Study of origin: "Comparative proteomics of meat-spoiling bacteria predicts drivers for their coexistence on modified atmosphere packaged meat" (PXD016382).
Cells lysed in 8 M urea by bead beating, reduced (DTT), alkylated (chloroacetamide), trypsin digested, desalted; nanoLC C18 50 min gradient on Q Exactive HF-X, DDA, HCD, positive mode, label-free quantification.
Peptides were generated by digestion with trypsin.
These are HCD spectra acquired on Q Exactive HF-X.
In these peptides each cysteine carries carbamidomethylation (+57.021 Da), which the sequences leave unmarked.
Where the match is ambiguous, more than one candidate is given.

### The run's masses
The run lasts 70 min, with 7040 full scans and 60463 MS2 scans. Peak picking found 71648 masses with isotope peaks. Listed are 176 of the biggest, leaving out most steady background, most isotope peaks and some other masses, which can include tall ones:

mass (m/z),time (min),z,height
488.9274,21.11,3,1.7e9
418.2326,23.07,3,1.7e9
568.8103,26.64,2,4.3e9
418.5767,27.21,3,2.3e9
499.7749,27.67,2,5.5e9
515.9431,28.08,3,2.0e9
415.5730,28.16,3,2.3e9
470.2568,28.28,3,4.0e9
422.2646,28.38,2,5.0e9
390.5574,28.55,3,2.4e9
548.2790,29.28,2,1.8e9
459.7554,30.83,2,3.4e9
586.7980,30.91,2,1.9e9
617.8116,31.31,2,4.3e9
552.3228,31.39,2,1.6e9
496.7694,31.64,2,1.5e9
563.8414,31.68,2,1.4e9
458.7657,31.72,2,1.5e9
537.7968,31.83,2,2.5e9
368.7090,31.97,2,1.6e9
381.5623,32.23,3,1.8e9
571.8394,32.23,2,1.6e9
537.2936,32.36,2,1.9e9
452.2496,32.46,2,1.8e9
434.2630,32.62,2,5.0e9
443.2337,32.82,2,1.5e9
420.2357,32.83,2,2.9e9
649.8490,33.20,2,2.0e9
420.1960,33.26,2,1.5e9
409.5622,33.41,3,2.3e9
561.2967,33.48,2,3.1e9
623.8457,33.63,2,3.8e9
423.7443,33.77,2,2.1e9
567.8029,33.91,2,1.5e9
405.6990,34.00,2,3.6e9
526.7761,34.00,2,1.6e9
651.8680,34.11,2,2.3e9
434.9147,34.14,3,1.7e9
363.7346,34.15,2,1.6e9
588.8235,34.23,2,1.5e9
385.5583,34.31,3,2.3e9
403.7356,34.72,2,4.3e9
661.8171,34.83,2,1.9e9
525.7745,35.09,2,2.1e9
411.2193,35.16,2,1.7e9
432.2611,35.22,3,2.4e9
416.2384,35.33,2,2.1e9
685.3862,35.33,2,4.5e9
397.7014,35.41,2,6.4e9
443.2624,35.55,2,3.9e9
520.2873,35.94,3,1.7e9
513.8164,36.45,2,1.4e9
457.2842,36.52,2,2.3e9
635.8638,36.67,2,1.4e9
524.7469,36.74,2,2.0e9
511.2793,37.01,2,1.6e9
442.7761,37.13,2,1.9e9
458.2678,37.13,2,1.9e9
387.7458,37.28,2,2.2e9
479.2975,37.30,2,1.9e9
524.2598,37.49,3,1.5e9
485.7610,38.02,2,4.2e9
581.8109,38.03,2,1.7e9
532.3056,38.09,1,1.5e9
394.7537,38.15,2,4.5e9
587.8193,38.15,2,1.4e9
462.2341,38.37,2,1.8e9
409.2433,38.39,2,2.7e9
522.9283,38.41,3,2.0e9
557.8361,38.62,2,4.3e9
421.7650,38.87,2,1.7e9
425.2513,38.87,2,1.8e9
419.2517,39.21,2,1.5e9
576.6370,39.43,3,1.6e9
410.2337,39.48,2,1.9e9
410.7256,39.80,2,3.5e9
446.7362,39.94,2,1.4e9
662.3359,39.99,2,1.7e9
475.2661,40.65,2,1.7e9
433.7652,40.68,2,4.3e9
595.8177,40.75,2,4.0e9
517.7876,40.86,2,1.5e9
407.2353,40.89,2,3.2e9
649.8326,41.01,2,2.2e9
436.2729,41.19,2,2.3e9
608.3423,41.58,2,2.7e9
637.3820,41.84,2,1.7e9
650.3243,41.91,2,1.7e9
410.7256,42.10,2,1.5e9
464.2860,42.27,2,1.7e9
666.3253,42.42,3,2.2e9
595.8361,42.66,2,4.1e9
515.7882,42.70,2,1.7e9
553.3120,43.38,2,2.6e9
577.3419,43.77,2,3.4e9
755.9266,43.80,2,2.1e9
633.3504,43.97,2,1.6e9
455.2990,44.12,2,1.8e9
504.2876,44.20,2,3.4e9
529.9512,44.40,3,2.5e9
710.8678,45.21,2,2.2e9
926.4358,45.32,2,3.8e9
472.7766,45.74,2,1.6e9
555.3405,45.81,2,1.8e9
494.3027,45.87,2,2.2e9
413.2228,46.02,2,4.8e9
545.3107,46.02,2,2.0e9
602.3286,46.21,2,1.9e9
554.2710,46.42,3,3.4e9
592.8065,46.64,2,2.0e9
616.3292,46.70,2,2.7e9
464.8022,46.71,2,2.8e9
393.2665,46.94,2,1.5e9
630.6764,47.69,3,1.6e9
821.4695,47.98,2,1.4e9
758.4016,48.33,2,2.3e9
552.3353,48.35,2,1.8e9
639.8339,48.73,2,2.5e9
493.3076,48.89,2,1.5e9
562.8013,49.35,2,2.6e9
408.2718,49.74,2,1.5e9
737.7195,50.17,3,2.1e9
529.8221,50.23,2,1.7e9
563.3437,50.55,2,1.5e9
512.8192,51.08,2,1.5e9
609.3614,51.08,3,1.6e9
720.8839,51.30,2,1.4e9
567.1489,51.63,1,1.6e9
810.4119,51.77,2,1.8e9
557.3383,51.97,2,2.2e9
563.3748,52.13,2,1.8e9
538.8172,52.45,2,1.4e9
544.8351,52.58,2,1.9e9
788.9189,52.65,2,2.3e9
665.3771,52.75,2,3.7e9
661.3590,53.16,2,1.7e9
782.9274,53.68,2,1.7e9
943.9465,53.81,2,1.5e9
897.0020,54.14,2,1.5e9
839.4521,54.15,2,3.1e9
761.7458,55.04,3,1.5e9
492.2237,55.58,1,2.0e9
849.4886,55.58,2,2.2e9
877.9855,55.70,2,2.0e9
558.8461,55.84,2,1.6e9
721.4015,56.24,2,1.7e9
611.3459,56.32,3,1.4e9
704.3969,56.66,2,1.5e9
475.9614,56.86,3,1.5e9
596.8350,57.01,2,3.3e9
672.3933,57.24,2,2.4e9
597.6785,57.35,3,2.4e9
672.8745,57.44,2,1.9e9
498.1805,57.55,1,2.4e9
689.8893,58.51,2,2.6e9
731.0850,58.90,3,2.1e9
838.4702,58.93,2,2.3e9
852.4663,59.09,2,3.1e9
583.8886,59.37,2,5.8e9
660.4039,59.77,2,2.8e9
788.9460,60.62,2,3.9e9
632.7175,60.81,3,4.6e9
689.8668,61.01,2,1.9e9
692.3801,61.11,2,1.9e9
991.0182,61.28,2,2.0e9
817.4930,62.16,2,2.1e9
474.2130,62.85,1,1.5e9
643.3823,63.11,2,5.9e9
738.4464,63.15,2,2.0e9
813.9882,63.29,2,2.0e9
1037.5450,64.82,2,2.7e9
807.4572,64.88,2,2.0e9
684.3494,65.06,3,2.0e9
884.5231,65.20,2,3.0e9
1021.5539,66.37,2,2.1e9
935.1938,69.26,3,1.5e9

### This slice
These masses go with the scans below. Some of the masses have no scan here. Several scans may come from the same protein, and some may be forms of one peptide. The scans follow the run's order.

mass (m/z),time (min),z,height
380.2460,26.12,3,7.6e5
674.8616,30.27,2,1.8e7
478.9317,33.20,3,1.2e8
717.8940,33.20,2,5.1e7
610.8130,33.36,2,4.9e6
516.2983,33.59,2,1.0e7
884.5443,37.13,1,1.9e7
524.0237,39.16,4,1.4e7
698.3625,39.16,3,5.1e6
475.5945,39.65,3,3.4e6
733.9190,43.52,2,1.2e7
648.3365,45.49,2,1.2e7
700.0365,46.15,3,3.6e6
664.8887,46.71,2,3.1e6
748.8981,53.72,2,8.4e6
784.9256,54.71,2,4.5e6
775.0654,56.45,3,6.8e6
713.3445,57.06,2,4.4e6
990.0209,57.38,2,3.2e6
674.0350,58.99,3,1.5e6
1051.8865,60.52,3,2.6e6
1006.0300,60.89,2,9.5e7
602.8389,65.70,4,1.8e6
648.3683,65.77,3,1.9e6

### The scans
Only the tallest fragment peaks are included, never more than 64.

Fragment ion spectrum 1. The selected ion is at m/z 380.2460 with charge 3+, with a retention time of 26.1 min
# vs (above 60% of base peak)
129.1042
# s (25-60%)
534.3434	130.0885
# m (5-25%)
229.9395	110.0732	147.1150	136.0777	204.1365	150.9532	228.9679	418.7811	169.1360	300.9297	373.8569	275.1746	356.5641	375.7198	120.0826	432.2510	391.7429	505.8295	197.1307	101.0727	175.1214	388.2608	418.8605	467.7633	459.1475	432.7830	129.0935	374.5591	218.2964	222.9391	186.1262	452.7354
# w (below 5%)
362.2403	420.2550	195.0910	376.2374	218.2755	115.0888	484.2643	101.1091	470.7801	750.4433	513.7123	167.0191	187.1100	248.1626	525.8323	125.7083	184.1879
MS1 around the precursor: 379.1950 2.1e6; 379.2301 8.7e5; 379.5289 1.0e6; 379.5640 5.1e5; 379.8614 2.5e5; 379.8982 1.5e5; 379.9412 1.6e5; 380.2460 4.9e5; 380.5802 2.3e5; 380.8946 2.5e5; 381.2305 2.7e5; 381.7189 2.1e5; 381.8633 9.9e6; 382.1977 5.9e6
Peptide call: AGKRPQLLAGK
Reliability: probable, 95%
Source protein: Ornithine carbamoyltransferase (argF, A0A1D2LJ83)
Peak assignments: a2 at 101.0727 | immonium K at 101.1091 | b3-18(2+) at 120.0826 | y1-18 at 129.1042 | y1-17 at 130.0885 | y1 at 147.1150 | y2-18 at 186.1262 | y2-17 at 187.1100 | y2 at 204.1365 | y3 at 275.1746 | y10(3+) at 356.5641 | b7(2+) at 376.2374 | y4 at 388.2608 | b8(2+) at 432.7830 | y9(2+) at 505.8295 | y10-17(2+) at 525.8323 | y10(2+) at 534.3434

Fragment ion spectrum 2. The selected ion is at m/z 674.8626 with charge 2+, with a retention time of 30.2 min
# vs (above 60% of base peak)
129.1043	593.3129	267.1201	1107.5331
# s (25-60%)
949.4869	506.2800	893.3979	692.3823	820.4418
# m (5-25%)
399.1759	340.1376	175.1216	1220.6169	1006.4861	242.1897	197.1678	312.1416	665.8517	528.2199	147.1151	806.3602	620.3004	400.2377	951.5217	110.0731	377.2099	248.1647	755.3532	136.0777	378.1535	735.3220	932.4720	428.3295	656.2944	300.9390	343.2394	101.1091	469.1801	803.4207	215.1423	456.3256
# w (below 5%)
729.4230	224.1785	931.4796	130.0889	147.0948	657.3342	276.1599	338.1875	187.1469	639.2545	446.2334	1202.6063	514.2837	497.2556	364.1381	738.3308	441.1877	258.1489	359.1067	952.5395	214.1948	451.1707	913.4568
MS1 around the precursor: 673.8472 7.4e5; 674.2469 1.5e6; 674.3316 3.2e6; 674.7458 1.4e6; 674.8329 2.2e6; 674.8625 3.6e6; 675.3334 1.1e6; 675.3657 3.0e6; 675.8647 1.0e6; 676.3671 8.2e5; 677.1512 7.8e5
Peptide call: KITLSADNETEK
Reliability: confident, 99%
Source protein: DNA polymerase III PolC-type (polC, A0A1D2JQL0)
Peak assignments: a1 at 101.1091 | y1-18 at 129.1043 | y1-17 at 130.0889 | y1 at 147.1151 | a2 at 214.1948 | b2-18 at 224.1785 | b2 at 242.1897 | y2-18 at 258.1489 | y2 at 276.1599 | b3 at 343.2394 | y3 at 377.2099 | a4 at 428.3295 | b4 at 456.3256 | y5 at 620.3004 | p-18(2+) at 665.8517 | b7 at 729.4230 | y6 at 735.3220 | y7 at 806.3602 | y8 at 893.3979 | y9 at 1006.4861 | y10 at 1107.5331 | b11 at 1202.6063 | y11 at 1220.6169

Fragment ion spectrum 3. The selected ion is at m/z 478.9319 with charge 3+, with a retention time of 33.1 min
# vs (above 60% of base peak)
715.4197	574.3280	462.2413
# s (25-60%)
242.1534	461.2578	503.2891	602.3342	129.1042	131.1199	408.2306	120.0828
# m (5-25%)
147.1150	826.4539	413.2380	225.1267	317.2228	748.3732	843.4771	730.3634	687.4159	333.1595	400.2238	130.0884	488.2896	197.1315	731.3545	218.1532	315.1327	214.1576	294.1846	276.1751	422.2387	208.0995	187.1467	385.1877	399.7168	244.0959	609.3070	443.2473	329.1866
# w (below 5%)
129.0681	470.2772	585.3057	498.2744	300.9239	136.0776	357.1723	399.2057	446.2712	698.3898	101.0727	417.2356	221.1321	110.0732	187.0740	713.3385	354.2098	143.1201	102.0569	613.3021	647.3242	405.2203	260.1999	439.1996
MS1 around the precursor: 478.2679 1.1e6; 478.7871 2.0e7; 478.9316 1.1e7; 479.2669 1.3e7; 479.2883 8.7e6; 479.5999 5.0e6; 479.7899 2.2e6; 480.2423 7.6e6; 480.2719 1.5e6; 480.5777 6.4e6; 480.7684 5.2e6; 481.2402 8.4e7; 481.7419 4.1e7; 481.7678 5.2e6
Peptide call: FKEQGGTIAGEGIK
Reliability: confident, 99%
Source protein: Flavodoxin (ykuP, A0A1D2K8N1)
Peak assignments: immonium Q at 101.0727 | immonium E at 102.0569 | immonium F at 120.0828 | y1-18 at 129.1042 | y1-17 at 130.0884 | y1 at 147.1150 | int(IAG) at 242.1534 | int(GEG) at 244.0959 | y2 at 260.1999 | b2 at 276.1751 | int(EQG) at 315.1327 | y3 at 317.2228 | int(GGTI) at 329.1866 | b3 at 405.2203 | y10-17(2+) at 443.2473 | y4 at 446.2712 | y5 at 503.2891 | y6 at 574.3280 | b6 at 647.3242 | y7 at 687.4159 | b7-18 at 730.3634 | b7 at 748.3732

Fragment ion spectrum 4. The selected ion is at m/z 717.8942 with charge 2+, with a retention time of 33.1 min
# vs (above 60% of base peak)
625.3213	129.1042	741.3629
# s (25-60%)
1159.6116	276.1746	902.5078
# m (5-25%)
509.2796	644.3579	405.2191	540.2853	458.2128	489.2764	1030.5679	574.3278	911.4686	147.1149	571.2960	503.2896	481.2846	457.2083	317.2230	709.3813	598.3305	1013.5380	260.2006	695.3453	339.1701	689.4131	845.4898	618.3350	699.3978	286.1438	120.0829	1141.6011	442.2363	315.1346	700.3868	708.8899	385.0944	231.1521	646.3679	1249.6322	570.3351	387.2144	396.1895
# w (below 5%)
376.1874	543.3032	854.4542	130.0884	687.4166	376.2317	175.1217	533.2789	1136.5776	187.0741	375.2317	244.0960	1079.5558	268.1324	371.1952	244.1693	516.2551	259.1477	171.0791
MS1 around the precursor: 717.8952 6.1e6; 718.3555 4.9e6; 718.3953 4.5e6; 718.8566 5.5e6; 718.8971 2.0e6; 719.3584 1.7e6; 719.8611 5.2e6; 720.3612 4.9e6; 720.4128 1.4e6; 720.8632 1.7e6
Same neutral mass as scan 3, in a different charge state and at about the same time. Shared peaks include that scan's b2, b3, y1, y2, y3, y5, y6 and y7.
Peptide call: FKEQGGTIAGEGIK
Reliability: confident, 99%
Source protein: Flavodoxin (ykuP, A0A1D2K8N1)
Peak assignments: immonium F at 120.0829 | y1-18 at 129.1042 | y1-17 at 130.0884 | y1 at 147.1149 | int(GEG) at 244.0960 | b2-17 at 259.1477 | y2 at 260.2006 | b2 at 276.1746 | int(EQG) at 315.1346 | y3 at 317.2230 | int(IAGE) at 371.1952 | b3 at 405.2191 | y5 at 503.2896 | b4-17 at 516.2551 | b4 at 533.2789 | y6 at 574.3278 | y13(2+) at 644.3579 | y7 at 687.4166 | p-18(2+) at 708.8899 | p-17(2+) at 709.3813 | y9 at 845.4898 | y10 at 902.5078 | y11-17 at 1013.5380 | y11 at 1030.5679 | y12-18 at 1141.6011 | y12 at 1159.6116

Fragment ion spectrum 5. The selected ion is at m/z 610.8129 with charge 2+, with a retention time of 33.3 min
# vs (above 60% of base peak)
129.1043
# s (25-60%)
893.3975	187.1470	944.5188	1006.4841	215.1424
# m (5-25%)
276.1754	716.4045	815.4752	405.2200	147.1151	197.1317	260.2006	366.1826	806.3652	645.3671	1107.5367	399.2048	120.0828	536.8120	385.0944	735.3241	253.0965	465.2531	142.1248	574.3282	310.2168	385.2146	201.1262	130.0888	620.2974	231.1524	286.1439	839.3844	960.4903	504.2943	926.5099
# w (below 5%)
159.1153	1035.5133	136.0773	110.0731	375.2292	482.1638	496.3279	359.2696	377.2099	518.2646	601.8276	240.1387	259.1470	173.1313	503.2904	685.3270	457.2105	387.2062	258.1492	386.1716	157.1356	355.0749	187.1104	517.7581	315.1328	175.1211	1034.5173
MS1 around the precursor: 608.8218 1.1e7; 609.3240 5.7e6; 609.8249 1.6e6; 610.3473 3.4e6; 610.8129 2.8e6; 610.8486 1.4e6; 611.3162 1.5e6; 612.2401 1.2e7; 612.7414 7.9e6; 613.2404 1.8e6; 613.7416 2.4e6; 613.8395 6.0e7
Against scan 2, this peptide measures about 128.10 Da lighter. Recurring here: scan 2's y1, y3, y5, y6, y7, y8, y9 and y10. Shifted by that mass: that scan's b3 to 215.1424 (b2 here).
Peptide call: ITLSADNETEK
Reliability: confident, 99%
Source protein: DNA polymerase III PolC-type (polC, A0A1D2JQL0)
Peak assignments: y1-18 at 129.1043 | y1-17 at 130.0888 | y1 at 147.1151 | a2 at 187.1470 | b2-18 at 197.1317 | b2 at 215.1424 | y2-18 at 258.1492 | b3-18 at 310.2168 | y3 at 377.2099 | y5 at 620.2974 | y6 at 735.3241 | y7 at 806.3652 | y8 at 893.3975 | y9 at 1006.4841 | y10 at 1107.5367
Likely co-fragmented peptide: FKEVAAAQDIK (2+), giving y2 at 260.2006 | b2 at 276.1754 | y3 at 375.2292 | b3 at 405.2200 | y4 at 503.2904 | y5 at 574.3282 | y6 at 645.3671 | y7 at 716.4045 | y8 at 815.4752 | y9 at 944.5188 | b9 at 960.4903

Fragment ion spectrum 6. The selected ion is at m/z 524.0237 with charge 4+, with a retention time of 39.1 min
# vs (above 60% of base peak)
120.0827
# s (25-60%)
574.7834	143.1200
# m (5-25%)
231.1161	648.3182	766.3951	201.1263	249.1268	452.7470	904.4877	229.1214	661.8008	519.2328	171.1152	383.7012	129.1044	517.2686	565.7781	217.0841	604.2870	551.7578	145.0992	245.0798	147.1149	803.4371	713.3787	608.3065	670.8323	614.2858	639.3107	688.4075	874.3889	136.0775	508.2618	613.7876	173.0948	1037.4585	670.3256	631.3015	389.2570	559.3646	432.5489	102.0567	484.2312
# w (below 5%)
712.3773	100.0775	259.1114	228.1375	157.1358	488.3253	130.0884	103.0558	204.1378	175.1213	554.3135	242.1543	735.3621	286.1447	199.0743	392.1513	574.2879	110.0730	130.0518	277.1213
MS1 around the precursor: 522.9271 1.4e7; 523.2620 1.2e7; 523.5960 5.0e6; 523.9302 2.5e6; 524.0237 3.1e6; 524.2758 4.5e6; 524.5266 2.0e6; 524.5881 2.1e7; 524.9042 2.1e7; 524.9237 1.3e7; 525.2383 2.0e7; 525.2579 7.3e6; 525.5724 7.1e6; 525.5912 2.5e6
Peptide call: AVAITDHSVAQSFPDAHAAGK
Reliability: probable, 90%
Source protein: DNA polymerase III PolC-type (polC, A0A1D2JQL0)
Peak assignments: immonium H at 110.0730 | immonium F at 120.0827 | y1-18 at 129.1044 | y1-17 at 130.0884 | a2 at 143.1200 | y1 at 147.1149 | b2 at 171.1152 | y2 at 204.1378 | b3 at 242.1543 | y8(2+) at 383.7012 | y15(3+) at 508.2618 | y6 at 554.3135 | y8 at 766.3951

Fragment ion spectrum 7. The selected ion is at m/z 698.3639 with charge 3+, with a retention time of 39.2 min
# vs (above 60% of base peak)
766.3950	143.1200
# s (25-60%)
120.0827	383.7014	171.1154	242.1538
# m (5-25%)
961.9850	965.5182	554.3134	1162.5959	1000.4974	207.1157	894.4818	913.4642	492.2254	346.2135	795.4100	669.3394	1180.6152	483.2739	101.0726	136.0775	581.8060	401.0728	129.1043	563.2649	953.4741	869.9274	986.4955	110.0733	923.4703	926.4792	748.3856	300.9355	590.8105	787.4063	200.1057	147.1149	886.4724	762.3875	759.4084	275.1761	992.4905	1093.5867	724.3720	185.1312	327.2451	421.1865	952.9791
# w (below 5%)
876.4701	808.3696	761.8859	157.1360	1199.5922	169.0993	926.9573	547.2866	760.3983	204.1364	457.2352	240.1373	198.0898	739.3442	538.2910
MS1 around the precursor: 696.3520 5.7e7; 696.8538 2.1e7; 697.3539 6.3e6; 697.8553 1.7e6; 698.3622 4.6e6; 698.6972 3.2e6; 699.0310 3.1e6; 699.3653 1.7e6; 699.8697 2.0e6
The same neutral mass as scan 6, in a different charge state and at about the same time. The peaks in common include scan 6's b2, b3, y1, y2, y6, y8 and y8(2+).
Peptide call: AVAITDHSVAQSFPDAHAAGK
Reliability: confident, 99%
Source protein: DNA polymerase III PolC-type (polC, A0A1D2JQL0)
Peak assignments: immonium Q at 101.0726 | immonium H at 110.0733 | immonium F at 120.0827 | y1-18 at 129.1043 | a2 at 143.1200 | y1 at 147.1149 | int(AI-28) at 157.1360 | b2 at 171.1154 | int(AI) at 185.1312 | int(AQ) at 200.1057 | y2 at 204.1364 | b3 at 242.1538 | y3 at 275.1761 | y4 at 346.2135 | y8(2+) at 383.7014 | int(PDAH) at 421.1865 | y9(2+) at 457.2352 | y5 at 483.2739 | int(PDAHA) at 492.2254 | b11-18(2+) at 538.2910 | y6 at 554.3134 | int(PDAHAA) at 563.2649 | b12-18(2+) at 581.8060 | b12(2+) at 590.8105 | y7 at 669.3394 | y8-18 at 748.3856 | y15(2+) at 761.8859 | y15(2+)+i at 762.3875 | y8 at 766.3950 | b8 at 795.4100 | y17(2+) at 869.9274 | b9-18 at 876.4701 | b9 at 894.4818 | y9 at 913.4642 | y19-18(2+) at 952.9791 | y19-17(2+) at 953.4741 | y19(2+) at 961.9850 | b10 at 965.5182 | y10 at 1000.4974 | b11 at 1093.5867 | b12-18 at 1162.5959 | b12 at 1180.6152 | y12 at 1199.5922

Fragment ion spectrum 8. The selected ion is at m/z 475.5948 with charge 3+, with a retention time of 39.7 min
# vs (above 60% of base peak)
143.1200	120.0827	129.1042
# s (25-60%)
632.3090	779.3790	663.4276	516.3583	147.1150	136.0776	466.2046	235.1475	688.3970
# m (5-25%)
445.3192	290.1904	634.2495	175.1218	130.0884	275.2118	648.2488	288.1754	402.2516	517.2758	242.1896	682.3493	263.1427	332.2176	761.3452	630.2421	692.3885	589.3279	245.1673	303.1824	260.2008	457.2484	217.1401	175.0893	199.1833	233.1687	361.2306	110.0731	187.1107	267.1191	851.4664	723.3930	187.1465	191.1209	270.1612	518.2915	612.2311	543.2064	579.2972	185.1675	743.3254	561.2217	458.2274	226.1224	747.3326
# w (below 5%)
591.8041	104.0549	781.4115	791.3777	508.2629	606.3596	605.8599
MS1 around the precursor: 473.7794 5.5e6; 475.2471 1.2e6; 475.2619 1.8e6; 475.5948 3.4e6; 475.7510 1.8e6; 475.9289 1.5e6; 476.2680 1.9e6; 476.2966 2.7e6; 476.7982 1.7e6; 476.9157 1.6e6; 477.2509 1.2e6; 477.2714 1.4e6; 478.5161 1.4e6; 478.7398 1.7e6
Peptide call: DKDDSSIFAGIKK isolated at M+1
Reliability: confident, 99%
Source protein: DNA polymerase III PolC-type (polC, A0A1D2JQL0)
Peak assignments: immonium F at 120.0827 | y1-18 at 129.1042 | y1-17 at 130.0884 | y1 at 147.1150 | b2-18 at 226.1224 | y2 at 275.2118 | y6(2+) at 332.2176 | y4 at 445.3192 | y5 at 516.3583 | b5-18 at 543.2064 | b5 at 561.2217 | b6-18 at 630.2421 | y6 at 663.4276 | b7-18 at 743.3254 | b7 at 761.3452

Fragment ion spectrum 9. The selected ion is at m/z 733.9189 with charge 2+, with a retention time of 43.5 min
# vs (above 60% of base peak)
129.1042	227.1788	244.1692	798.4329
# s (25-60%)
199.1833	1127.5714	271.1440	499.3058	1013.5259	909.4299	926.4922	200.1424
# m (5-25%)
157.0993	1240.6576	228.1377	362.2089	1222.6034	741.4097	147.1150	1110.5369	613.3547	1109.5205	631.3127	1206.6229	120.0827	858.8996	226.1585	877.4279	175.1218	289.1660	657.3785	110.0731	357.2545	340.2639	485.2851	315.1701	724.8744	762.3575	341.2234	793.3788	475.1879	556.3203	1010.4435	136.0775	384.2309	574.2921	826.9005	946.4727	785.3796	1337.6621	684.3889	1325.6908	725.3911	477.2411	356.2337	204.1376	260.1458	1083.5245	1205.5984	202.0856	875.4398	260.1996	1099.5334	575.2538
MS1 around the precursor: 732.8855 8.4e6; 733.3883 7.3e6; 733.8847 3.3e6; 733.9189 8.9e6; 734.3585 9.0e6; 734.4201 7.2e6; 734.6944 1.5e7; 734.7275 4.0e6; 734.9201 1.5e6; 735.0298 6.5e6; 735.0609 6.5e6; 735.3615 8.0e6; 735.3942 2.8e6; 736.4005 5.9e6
Peptide call: ILINSQGGANPLNR
Reliability: confident, 99%
Source protein: DNA polymerase III PolC-type (polC, A0A1D2JQL0)
Peak assignments: y1 at 175.1218 | a2 at 199.1833 | b2 at 227.1788 | y2 at 289.1660 | int(INS) at 315.1701 | b3 at 340.2639 | int(LIN) at 341.2234 | y4 at 499.3058 | y5 at 613.3547 | y6 at 684.3889 | y7 at 741.4097 | y8 at 798.4329 | y9 at 926.4922 | y10 at 1013.5259 | y11-17 at 1110.5369 | y11 at 1127.5714 | y12 at 1240.6576

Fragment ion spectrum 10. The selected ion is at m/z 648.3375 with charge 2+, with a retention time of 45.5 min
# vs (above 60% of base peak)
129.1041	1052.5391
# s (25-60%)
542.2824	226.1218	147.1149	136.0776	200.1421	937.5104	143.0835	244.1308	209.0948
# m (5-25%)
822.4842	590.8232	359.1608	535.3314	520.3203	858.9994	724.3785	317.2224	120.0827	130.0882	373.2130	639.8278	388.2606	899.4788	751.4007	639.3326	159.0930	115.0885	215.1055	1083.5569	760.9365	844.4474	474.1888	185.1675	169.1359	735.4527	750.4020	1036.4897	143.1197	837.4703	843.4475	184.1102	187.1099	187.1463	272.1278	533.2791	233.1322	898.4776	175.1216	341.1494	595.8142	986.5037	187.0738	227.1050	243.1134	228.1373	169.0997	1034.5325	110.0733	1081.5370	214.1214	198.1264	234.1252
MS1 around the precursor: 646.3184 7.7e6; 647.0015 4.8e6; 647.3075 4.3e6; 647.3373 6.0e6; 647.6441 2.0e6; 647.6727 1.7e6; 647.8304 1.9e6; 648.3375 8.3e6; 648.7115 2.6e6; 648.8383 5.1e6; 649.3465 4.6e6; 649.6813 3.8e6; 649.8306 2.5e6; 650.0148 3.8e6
Peptide call: DKDDSSIFAGIK
Reliability: confident, 99%
Source protein: DNA polymerase III PolC-type (polC, A0A1D2JQL0)
Peak assignments: immonium F at 120.0827 | y1-18 at 129.1041 | y1-17 at 130.0882 | y1 at 147.1149 | b2-18 at 226.1218 | b2-17 at 227.1050 | b2 at 244.1308 | y3 at 317.2224 | b3-18 at 341.1494 | b3 at 359.1608 | y4 at 388.2606 | b4 at 474.1888 | y5 at 535.3314 | y11(2+) at 590.8232 | p-18(2+) at 639.3326 | p-17(2+) at 639.8278 | y7 at 735.4527 | y8 at 822.4842 | y9 at 937.5104 | y10-18 at 1034.5325 | y10 at 1052.5391
Likely co-fragmented peptide: AAADELGM(ox)PLYK (2+), giving b2 at 143.0835 | b3 at 214.1214 | y4 at 520.3203 | y6 at 724.3785 | y7 at 837.4703 | y9 at 1081.5370

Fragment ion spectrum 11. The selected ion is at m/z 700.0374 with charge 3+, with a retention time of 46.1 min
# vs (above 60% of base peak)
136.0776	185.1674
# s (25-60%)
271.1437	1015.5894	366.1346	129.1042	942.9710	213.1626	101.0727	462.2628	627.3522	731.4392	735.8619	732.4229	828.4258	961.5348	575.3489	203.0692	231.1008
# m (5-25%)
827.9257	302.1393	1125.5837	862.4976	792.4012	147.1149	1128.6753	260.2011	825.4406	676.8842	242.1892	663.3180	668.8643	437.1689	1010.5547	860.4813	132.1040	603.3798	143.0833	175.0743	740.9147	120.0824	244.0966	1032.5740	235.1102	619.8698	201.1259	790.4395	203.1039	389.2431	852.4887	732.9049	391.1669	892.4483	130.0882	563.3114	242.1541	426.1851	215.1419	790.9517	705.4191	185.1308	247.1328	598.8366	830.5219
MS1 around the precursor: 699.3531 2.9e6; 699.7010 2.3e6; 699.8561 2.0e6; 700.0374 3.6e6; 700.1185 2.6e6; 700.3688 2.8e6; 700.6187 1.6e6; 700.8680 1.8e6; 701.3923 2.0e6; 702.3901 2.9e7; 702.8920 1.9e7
Peptide call: VLTEALGNSFDHIHSSELK isolated at M+1
Reliability: confident, 99%
Source protein: DNA polymerase III PolC-type (polC, A0A1D2JQL0)
Peak assignments: immonium F at 120.0824 | y1-18 at 129.1042 | y1-17 at 130.0882 | y1 at 147.1149 | a2 at 185.1674 | b2 at 213.1626 | int(ALG) at 242.1541 | y2-18 at 242.1892 | y2 at 260.2011 | int(TEA) at 302.1393 | y3 at 389.2431 | y5 at 563.3114 | y13(2+) at 735.8619 | y14(2+) at 792.4012 | y15(2+) at 827.9257 | y15(2+)+i at 828.4258 | y16(2+) at 892.4483 | y17(2+) at 942.9710

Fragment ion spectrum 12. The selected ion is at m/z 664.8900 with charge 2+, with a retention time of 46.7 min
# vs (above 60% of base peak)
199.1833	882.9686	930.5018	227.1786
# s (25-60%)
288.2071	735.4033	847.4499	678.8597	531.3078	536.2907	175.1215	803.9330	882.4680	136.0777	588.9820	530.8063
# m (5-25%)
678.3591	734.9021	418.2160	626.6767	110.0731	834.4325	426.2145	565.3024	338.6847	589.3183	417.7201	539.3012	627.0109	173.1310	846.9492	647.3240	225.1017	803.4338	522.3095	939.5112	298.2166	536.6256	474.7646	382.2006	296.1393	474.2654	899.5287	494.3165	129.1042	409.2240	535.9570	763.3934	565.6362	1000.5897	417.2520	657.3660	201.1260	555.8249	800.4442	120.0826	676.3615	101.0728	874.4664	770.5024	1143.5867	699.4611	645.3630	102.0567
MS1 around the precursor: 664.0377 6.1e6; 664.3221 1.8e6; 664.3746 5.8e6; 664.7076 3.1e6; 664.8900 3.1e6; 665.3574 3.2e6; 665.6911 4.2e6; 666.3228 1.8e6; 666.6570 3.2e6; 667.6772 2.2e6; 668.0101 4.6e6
Peptide call: TVQTEAGLILQR
Reliability: probable, 90%
Source protein: LysR family transcriptional regulator (CNY62_04970, A0A1D2LNS2)
Peak assignments: immonium Q at 101.0728 | immonium E at 102.0567 | a2 at 173.1310 | y1 at 175.1215 | b2 at 201.1260 | y10-18(2+) at 555.8249 | y6 at 699.4611 | y7 at 770.5024 | y9 at 1000.5897

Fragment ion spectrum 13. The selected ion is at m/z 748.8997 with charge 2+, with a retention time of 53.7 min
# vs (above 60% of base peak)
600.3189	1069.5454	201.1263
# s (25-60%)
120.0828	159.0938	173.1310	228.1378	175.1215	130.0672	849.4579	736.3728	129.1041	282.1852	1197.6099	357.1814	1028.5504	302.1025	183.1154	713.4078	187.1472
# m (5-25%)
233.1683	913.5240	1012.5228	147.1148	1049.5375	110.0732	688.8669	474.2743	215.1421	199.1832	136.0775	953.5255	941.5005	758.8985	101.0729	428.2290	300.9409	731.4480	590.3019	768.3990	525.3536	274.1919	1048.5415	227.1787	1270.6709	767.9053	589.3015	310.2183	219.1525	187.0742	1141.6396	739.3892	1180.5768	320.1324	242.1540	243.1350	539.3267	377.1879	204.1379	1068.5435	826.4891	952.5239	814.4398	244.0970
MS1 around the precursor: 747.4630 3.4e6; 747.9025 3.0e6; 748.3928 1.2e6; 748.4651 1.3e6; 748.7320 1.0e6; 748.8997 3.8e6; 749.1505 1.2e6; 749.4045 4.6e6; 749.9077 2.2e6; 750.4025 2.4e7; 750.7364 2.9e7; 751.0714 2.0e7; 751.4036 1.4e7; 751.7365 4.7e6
Peptide call: VTVQGYIFDAEVR
Reliability: confident, 99%
Source protein: DNA polymerase III PolC-type (polC, A0A1D2JQL0)
Peak assignments: immonium Q at 101.0729 | immonium F at 120.0828 | immonium Y at 136.0775 | a2 at 173.1310 | y1 at 175.1215 | b2-18 at 183.1154 | b2 at 201.1263 | y2 at 274.1919 | b3-18 at 282.1852 | y4 at 474.2743 | y5 at 589.3015 | y10-18(2+) at 590.3019 | y6 at 736.3728 | y7 at 849.4579 | y8 at 1012.5228 | y9 at 1069.5454 | y10-17 at 1180.5768 | y10 at 1197.6099
Likely co-fragmented peptide: LNELDSLIPQEAR (2+), giving b2 at 228.1378 | b3 at 357.1814 | y5 at 600.3189 | y6 at 713.4078 | y7 at 826.4891 | y8 at 913.5240 | y9 at 1028.5504 | y10 at 1141.6396

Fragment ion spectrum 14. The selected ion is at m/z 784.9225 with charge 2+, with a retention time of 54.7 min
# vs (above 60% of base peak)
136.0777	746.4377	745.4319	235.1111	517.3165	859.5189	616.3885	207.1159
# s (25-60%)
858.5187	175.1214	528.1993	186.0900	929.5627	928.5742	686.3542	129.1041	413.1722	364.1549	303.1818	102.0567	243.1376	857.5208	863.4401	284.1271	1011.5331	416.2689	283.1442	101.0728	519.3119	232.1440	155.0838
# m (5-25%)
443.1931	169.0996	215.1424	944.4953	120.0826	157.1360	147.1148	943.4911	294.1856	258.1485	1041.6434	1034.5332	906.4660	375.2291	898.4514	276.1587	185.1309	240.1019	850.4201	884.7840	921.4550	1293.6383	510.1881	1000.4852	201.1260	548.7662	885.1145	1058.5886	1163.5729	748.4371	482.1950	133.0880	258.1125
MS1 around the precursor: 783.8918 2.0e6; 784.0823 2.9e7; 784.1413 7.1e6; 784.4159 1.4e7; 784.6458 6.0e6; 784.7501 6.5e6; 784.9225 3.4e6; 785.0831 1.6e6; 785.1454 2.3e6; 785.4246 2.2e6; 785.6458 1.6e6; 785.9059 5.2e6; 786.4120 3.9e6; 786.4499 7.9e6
Peptide call: PGEEDIAAINALVEK
Reliability: probable, 90%
Source protein: Flavodoxin (ykuP, A0A1D2K8N1)
Peak assignments: immonium E at 102.0567 | y1-18 at 129.1041 | y1 at 147.1148 | b2 at 155.0838 | y2-18 at 258.1485 | y2 at 276.1587 | b3 at 284.1271 | y3 at 375.2291 | b4 at 413.1722 | b5-18 at 510.1881 | b5 at 528.1993 | y8 at 857.5208 | y10 at 1041.6434

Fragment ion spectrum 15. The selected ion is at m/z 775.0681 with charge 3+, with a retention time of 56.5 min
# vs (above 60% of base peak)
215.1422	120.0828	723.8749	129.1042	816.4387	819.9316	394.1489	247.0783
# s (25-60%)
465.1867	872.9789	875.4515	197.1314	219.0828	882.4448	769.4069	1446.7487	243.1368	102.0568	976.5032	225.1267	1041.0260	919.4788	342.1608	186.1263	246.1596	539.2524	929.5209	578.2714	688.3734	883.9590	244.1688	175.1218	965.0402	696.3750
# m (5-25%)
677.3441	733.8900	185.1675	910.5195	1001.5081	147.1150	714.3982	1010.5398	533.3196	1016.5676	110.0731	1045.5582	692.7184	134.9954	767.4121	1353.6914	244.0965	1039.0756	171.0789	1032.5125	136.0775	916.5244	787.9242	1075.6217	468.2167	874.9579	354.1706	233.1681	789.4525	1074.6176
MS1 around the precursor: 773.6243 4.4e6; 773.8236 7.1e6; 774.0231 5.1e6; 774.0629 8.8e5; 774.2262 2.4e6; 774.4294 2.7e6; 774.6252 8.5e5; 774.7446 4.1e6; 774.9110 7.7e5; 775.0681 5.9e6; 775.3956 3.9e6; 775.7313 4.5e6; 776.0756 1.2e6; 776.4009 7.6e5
Peptide call: ELENAQTAIDDLKDAYSGTLR
Reliability: probable, 90%
Source protein: LysR family transcriptional regulator (CNY62_04970, A0A1D2LNS2)
Peak assignments: a1 at 102.0568 | immonium Y at 136.0775 | y1 at 175.1218 | y3-18(2+) at 186.1263 | a2 at 215.1422 | b2-18 at 225.1267 | b2 at 243.1368 | b3-18 at 354.1706 | b4-18 at 468.2167 | b5-18 at 539.2524 | y12(2+) at 677.3441 | y6 at 696.3750 | y13(2+) at 733.8900 | y7 at 767.4121 | y14(2+) at 769.4069 | y15(2+) at 819.9316 | y16-18(2+) at 874.9579 | y16-17(2+) at 875.4515 | y8 at 882.4448 | y16(2+) at 883.9590 | y17(2+) at 919.4788 | y18(2+) at 976.5032 | y9 at 1010.5398 | y19-17(2+) at 1032.5125 | y19(2+) at 1041.0260 | y12 at 1353.6914

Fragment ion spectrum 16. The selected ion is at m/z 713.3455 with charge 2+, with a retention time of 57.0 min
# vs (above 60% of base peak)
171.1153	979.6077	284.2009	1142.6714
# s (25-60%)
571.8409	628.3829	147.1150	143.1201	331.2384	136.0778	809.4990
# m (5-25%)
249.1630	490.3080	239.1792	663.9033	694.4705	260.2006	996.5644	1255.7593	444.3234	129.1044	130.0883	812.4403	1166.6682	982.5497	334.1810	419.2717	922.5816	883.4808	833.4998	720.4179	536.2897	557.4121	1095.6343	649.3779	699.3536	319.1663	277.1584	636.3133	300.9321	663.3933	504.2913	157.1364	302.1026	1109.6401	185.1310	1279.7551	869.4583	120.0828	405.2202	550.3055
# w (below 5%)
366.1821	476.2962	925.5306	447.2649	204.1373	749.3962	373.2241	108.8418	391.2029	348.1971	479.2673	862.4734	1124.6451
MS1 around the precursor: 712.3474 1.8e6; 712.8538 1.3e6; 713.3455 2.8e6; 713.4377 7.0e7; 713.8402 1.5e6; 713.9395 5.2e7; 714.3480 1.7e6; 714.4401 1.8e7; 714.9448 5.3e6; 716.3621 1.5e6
Peptide call: ADDFDLISMVN(deam)GK
Reliability: likely, 75%
Source protein: DNA polymerase III PolC-type (polC, A0A1D2JQL0), if the peptide is right
Peak assignments: immonium F at 120.0828 | y1-18 at 129.1044 | y1-17 at 130.0883 | y1 at 147.1150 | y2 at 204.1373 | b3 at 302.1026 | y3 at 319.1663 | y6 at 636.3133 | y7 at 749.3962

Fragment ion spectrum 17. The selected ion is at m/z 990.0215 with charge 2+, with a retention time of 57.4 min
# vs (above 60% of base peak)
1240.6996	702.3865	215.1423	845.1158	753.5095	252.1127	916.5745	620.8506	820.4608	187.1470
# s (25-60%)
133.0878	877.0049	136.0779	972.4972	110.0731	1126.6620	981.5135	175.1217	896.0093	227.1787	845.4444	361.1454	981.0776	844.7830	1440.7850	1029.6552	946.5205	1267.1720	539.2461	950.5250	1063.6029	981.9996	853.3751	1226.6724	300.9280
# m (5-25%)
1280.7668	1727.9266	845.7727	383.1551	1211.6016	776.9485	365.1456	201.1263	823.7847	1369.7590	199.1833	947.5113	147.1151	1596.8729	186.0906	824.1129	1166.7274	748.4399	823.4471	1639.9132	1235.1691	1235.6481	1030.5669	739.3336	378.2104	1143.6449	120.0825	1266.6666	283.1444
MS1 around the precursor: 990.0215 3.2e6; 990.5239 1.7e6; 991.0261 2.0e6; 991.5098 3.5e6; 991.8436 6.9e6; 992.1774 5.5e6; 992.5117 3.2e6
Peptide call: HNMGVAENPVLDTLELAR
Reliability: probable, 90%
Source protein: DNA polymerase III PolC-type (polC, A0A1D2JQL0)
Peak assignments: immonium H at 110.0731 | y1 at 175.1217 | b2 at 252.1127 | b3-18 at 365.1456 | b3 at 383.1551 | b5 at 539.2461 | y11(2+) at 620.8506 | b7 at 739.3336 | b8 at 853.3751 | p-17(2+) at 981.5135 | y10 at 1126.6620 | y11 at 1240.6996 | y12 at 1369.7590 | y13 at 1440.7850 | y15 at 1596.8729 | y16 at 1727.9266

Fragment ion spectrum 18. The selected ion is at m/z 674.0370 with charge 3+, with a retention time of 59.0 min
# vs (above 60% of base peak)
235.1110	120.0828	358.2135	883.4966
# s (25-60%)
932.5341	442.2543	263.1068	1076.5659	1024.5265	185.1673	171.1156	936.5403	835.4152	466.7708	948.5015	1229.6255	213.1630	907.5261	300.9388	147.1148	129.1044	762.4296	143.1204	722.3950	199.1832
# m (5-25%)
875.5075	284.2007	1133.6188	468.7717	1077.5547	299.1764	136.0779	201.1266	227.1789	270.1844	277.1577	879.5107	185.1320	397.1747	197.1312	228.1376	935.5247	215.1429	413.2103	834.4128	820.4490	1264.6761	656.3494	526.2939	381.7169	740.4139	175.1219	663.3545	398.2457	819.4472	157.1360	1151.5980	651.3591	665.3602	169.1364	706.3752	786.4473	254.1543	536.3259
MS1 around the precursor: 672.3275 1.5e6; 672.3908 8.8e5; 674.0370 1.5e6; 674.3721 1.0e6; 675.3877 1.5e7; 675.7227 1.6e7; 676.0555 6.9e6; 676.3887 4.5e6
Peptide call: DFPSVHIEVIPSIDIPNK
Reliability: probable, 85%
Source protein: LysR family transcriptional regulator (CNY62_04970, A0A1D2LNS2)
Peak assignments: immonium F at 120.0828 | y1-18 at 129.1044 | y1 at 147.1148 | a2 at 235.1110 | b2 at 263.1068 | y3 at 358.2135 | int(PSID) at 413.2103 | y8(2+) at 442.2543 | int(PSIDI) at 526.2939 | int(PSVHIE) at 663.3545 | y7 at 786.4473 | y16(2+) at 879.5107 | y8 at 883.4966 | b9 at 1024.5265

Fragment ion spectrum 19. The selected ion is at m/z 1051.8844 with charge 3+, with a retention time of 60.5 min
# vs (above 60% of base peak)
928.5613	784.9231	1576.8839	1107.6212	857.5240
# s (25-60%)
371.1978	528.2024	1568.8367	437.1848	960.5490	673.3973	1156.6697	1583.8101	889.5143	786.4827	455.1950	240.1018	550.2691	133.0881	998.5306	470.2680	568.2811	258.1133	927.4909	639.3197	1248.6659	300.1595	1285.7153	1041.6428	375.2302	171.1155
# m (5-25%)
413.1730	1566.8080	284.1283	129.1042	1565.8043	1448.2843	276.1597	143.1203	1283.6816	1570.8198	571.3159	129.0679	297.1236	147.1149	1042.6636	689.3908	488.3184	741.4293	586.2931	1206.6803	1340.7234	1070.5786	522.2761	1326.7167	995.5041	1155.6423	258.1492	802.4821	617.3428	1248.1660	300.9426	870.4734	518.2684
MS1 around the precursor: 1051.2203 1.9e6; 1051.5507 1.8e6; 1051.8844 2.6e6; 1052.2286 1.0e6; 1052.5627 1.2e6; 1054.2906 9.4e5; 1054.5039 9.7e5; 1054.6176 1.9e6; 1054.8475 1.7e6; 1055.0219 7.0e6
Peptide call: EQGGTIAGEGIKVDLDPGEEDIAAINALVEK isolated at M+2
Reliability: probable, 90%
Source protein: Flavodoxin (ykuP, A0A1D2K8N1)
Peak assignments: int(AG) at 129.0679 | y1-18 at 129.1042 | int(GI-28) at 143.1203 | y1 at 147.1149 | int(GI) at 171.1155 | b2-18 at 240.1018 | b2 at 258.1133 | y2-18 at 258.1492 | y2 at 276.1597 | int(PGE) at 284.1283 | b3-18 at 297.1236 | int(EGI) at 300.1595 | int(IAGE) at 371.1978 | y3 at 375.2302 | int(PGEE) at 413.1730 | b5-18 at 455.1950 | y4 at 488.3184 | int(PGEED) at 528.2024 | b6-18 at 568.2811 | b6 at 586.2931 | b7-18 at 639.3197 | y6 at 673.3973 | y15(2+) at 784.9231 | y7 at 786.4827 | y8 at 857.5240 | y9 at 928.5613 | b11-18 at 995.5041 | y10 at 1041.6428 | y11 at 1156.6697 | y24(2+) at 1248.1660 | y24(2+)+i at 1248.6659 | y25(2+) at 1283.6816 | y12 at 1285.7153 | b16-18 at 1565.8043 | b16-17 at 1566.8080 | y15 at 1568.8367 | b16 at 1583.8101

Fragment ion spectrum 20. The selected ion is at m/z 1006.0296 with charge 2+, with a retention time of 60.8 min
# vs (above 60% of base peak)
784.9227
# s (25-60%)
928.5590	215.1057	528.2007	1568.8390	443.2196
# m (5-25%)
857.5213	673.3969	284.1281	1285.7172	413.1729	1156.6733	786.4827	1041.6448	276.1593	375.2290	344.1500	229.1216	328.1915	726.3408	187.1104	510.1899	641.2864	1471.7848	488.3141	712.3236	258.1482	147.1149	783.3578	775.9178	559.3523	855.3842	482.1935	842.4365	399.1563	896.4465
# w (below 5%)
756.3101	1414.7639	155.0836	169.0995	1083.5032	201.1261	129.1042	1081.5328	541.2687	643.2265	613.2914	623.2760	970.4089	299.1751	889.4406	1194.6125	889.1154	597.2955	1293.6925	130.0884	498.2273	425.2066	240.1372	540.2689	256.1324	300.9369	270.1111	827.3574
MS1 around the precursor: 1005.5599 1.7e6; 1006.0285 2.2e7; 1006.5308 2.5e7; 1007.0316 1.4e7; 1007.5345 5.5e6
Against scan 14, the neutral mass is about 442.21 Da heavier. The peaks in common include that scan's y1, y2, y3, y8 and y10. Moved by the same mass: scan 14's b2 to 597.2955 (b6 here), b3 to 726.3408 (b7 here), b4 to 855.3842 (b8 here), b5 to 970.4089 (b9 here).
Peptide call: VDLDPGEEDIAAINALVEK
Reliability: confident, 99%
Source protein: Flavodoxin (ykuP, A0A1D2K8N1)
Peak assignments: y1-18 at 129.1042 | y1-17 at 130.0884 | y1 at 147.1149 | int(PG) at 155.0836 | a2 at 187.1104 | int(DL-28) at 201.1261 | b2 at 215.1057 | int(DL) at 229.1216 | y2-18 at 258.1482 | int(DPG) at 270.1111 | y2 at 276.1593 | int(PGE) at 284.1281 | int(AIN) at 299.1751 | b3 at 328.1915 | int(DLD) at 344.1500 | y3 at 375.2290 | int(DPGE) at 399.1563 | int(PGEE) at 413.1729 | b4-18 at 425.2066 | b4 at 443.2196 | y4 at 488.3141 | int(PGEED) at 528.2007 | b5 at 540.2689 | y5 at 559.3523 | b6 at 597.2955 | int(PGEEDI) at 641.2864 | y6 at 673.3969 | b7 at 726.3408 | y15-18(2+) at 775.9178 | y15(2+) at 784.9227 | y7 at 786.4827 | y16(2+) at 842.4365 | b8 at 855.3842 | y8 at 857.5213 | y9 at 928.5590 | b9 at 970.4089 | y10 at 1041.6448 | b10 at 1083.5032 | y11 at 1156.6733 | y12 at 1285.7172 | y13 at 1414.7639 | y14 at 1471.7848 | y15 at 1568.8390

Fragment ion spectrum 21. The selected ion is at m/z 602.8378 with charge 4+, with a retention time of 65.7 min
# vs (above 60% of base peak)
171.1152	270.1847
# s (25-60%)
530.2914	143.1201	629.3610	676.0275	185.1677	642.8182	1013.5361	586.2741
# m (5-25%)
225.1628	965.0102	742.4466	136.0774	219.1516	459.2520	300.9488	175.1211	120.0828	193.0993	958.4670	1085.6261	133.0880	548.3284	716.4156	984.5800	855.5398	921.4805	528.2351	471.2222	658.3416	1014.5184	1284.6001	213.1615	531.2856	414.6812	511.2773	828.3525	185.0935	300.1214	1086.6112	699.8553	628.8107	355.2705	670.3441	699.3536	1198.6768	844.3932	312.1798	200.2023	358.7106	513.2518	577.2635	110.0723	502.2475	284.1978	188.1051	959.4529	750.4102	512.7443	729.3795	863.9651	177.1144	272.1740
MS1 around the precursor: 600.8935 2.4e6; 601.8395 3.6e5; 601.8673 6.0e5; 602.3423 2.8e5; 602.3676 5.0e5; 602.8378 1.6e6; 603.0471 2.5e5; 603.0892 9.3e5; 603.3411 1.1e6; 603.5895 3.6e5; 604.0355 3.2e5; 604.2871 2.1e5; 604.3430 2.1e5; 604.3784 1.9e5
Peptide call: VAVLPSDLDYHLTELLVAFHR
Reliability: confident, 99%
Source protein: LysR family transcriptional regulator (CNY62_04970, A0A1D2LNS2)
Peak assignments: immonium H at 110.0723 | immonium F at 120.0828 | immonium Y at 136.0774 | a2 at 143.1201 | b2 at 171.1152 | y1 at 175.1211 | int(PS) at 185.0935 | int(VL-28) at 185.1677 | int(VL) at 213.1615 | b3 at 270.1847 | int(PSD) at 300.1214 | y2 at 312.1798 | y3 at 459.2520 | int(PSDLD) at 528.2351 | y4 at 530.2914 | y5 at 629.3610 | y17(3+) at 676.0275 | y6 at 742.4466 | y16(2+) at 965.0102 | y8 at 984.5800 | y17(2+) at 1013.5361 | y9 at 1085.6261

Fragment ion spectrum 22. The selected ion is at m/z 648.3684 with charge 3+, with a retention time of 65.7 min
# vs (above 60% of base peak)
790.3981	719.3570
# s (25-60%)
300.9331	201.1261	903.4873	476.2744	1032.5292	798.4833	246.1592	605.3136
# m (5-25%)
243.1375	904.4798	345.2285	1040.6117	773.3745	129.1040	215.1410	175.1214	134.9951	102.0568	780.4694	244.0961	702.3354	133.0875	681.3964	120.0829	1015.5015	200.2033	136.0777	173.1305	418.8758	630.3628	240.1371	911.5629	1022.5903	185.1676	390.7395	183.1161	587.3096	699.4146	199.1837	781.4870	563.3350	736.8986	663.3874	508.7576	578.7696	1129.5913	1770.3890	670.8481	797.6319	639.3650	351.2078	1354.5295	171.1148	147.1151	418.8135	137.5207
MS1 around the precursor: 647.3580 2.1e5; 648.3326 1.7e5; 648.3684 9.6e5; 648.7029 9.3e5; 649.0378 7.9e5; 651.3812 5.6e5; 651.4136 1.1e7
Peptide call: EKNLLTVLELANEMVAR
Reliability: confident, 99%
Source protein: DNA polymerase III PolC-type (polC, A0A1D2JQL0)
Peak assignments: a1 at 102.0568 | int(VA) at 171.1148 | int(TV-28) at 173.1305 | y1 at 175.1214 | int(TV-18) at 183.1161 | int(TV) at 201.1261 | int(LT) at 215.1410 | b2-18 at 240.1371 | int(LE) at 243.1375 | int(NE) at 244.0961 | y2 at 246.1592 | y3 at 345.2285 | b7-18(2+) at 390.7395 | y4 at 476.2744 | y5-18 at 587.3096 | y5 at 605.3136 | b6-18 at 681.3964 | b6 at 699.4146 | y6-17 at 702.3354 | y6 at 719.3570 | y7-17 at 773.3745 | b7-18 at 780.4694 | y7 at 790.3981 | b7 at 798.4833 | y8 at 903.4873 | b8 at 911.5629 | y9-17 at 1015.5015 | b9-18 at 1022.5903 | y9 at 1032.5292 | b9 at 1040.6117

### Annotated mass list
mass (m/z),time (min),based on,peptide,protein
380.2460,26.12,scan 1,AGKRPQLLAGK,argF
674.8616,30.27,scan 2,KITLSADNETEK,polC
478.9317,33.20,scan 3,FKEQGGTIAGEGIK,ykuP
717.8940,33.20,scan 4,FKEQGGTIAGEGIK,ykuP
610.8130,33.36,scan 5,ITLSADNETEK,polC
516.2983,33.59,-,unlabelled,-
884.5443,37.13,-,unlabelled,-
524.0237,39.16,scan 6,AVAITDHSVAQSFPDAHAAGK,polC
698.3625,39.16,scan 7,AVAITDHSVAQSFPDAHAAGK,polC
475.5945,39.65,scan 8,DKDDSSIFAGIKK isolated at M+1,polC
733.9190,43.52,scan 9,ILINSQGGANPLNR,polC
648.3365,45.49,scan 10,DKDDSSIFAGIK,polC
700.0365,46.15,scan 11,VLTEALGNSFDHIHSSELK isolated at M+1,polC
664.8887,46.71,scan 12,TVQTEAGLILQR,LysR family transcriptional regulator (A0A1D2LNS2)
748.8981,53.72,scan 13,VTVQGYIFDAEVR,polC
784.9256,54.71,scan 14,PGEEDIAAINALVEK,ykuP
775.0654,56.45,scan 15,ELENAQTAIDDLKDAYSGTLR,LysR family transcriptional regulator (A0A1D2LNS2)
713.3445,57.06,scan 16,ADDFDLISMVN(deam)GK (uncertain),"polC, if the peptide is right"
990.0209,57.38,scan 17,HNMGVAENPVLDTLELAR,polC
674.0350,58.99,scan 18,DFPSVHIEVIPSIDIPNK,LysR family transcriptional regulator (A0A1D2LNS2)
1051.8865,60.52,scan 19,EQGGTIAGEGIKVDLDPGEEDIAAINALVEK isolated at M+2,ykuP
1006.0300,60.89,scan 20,VDLDPGEEDIAAINALVEK,ykuP
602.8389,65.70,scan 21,VAVLPSDLDYHLTELLVAFHR,LysR family transcriptional regulator (A0A1D2LNS2)
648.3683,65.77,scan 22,EKNLLTVLELANEMVAR,polC

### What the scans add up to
- Scans 2, 5, 6, 7, 8, 9, 10, 11, 13, 17 and 22: 10 peptides of DNA polymerase III PolC-type (polC, A0A1D2JQL0). These scans cover residues 63-81, 127-138, 242-254, 282-294, 368-388, 523-540, 752-765 and 1334-1350 of its 1439 residues. Scan 16 may belong here too.
- Scans 3, 4, 14, 19 and 20: 4 peptides of Flavodoxin (ykuP, A0A1D2K8N1). These scans cover residues 109-141 of its 148 residues.
- Scans 12, 15, 18 and 21: 4 peptides of LysR family transcriptional regulator (CNY62_04970, A0A1D2LNS2). These scans cover residues 55-66 and 74-133 of its 292 residues.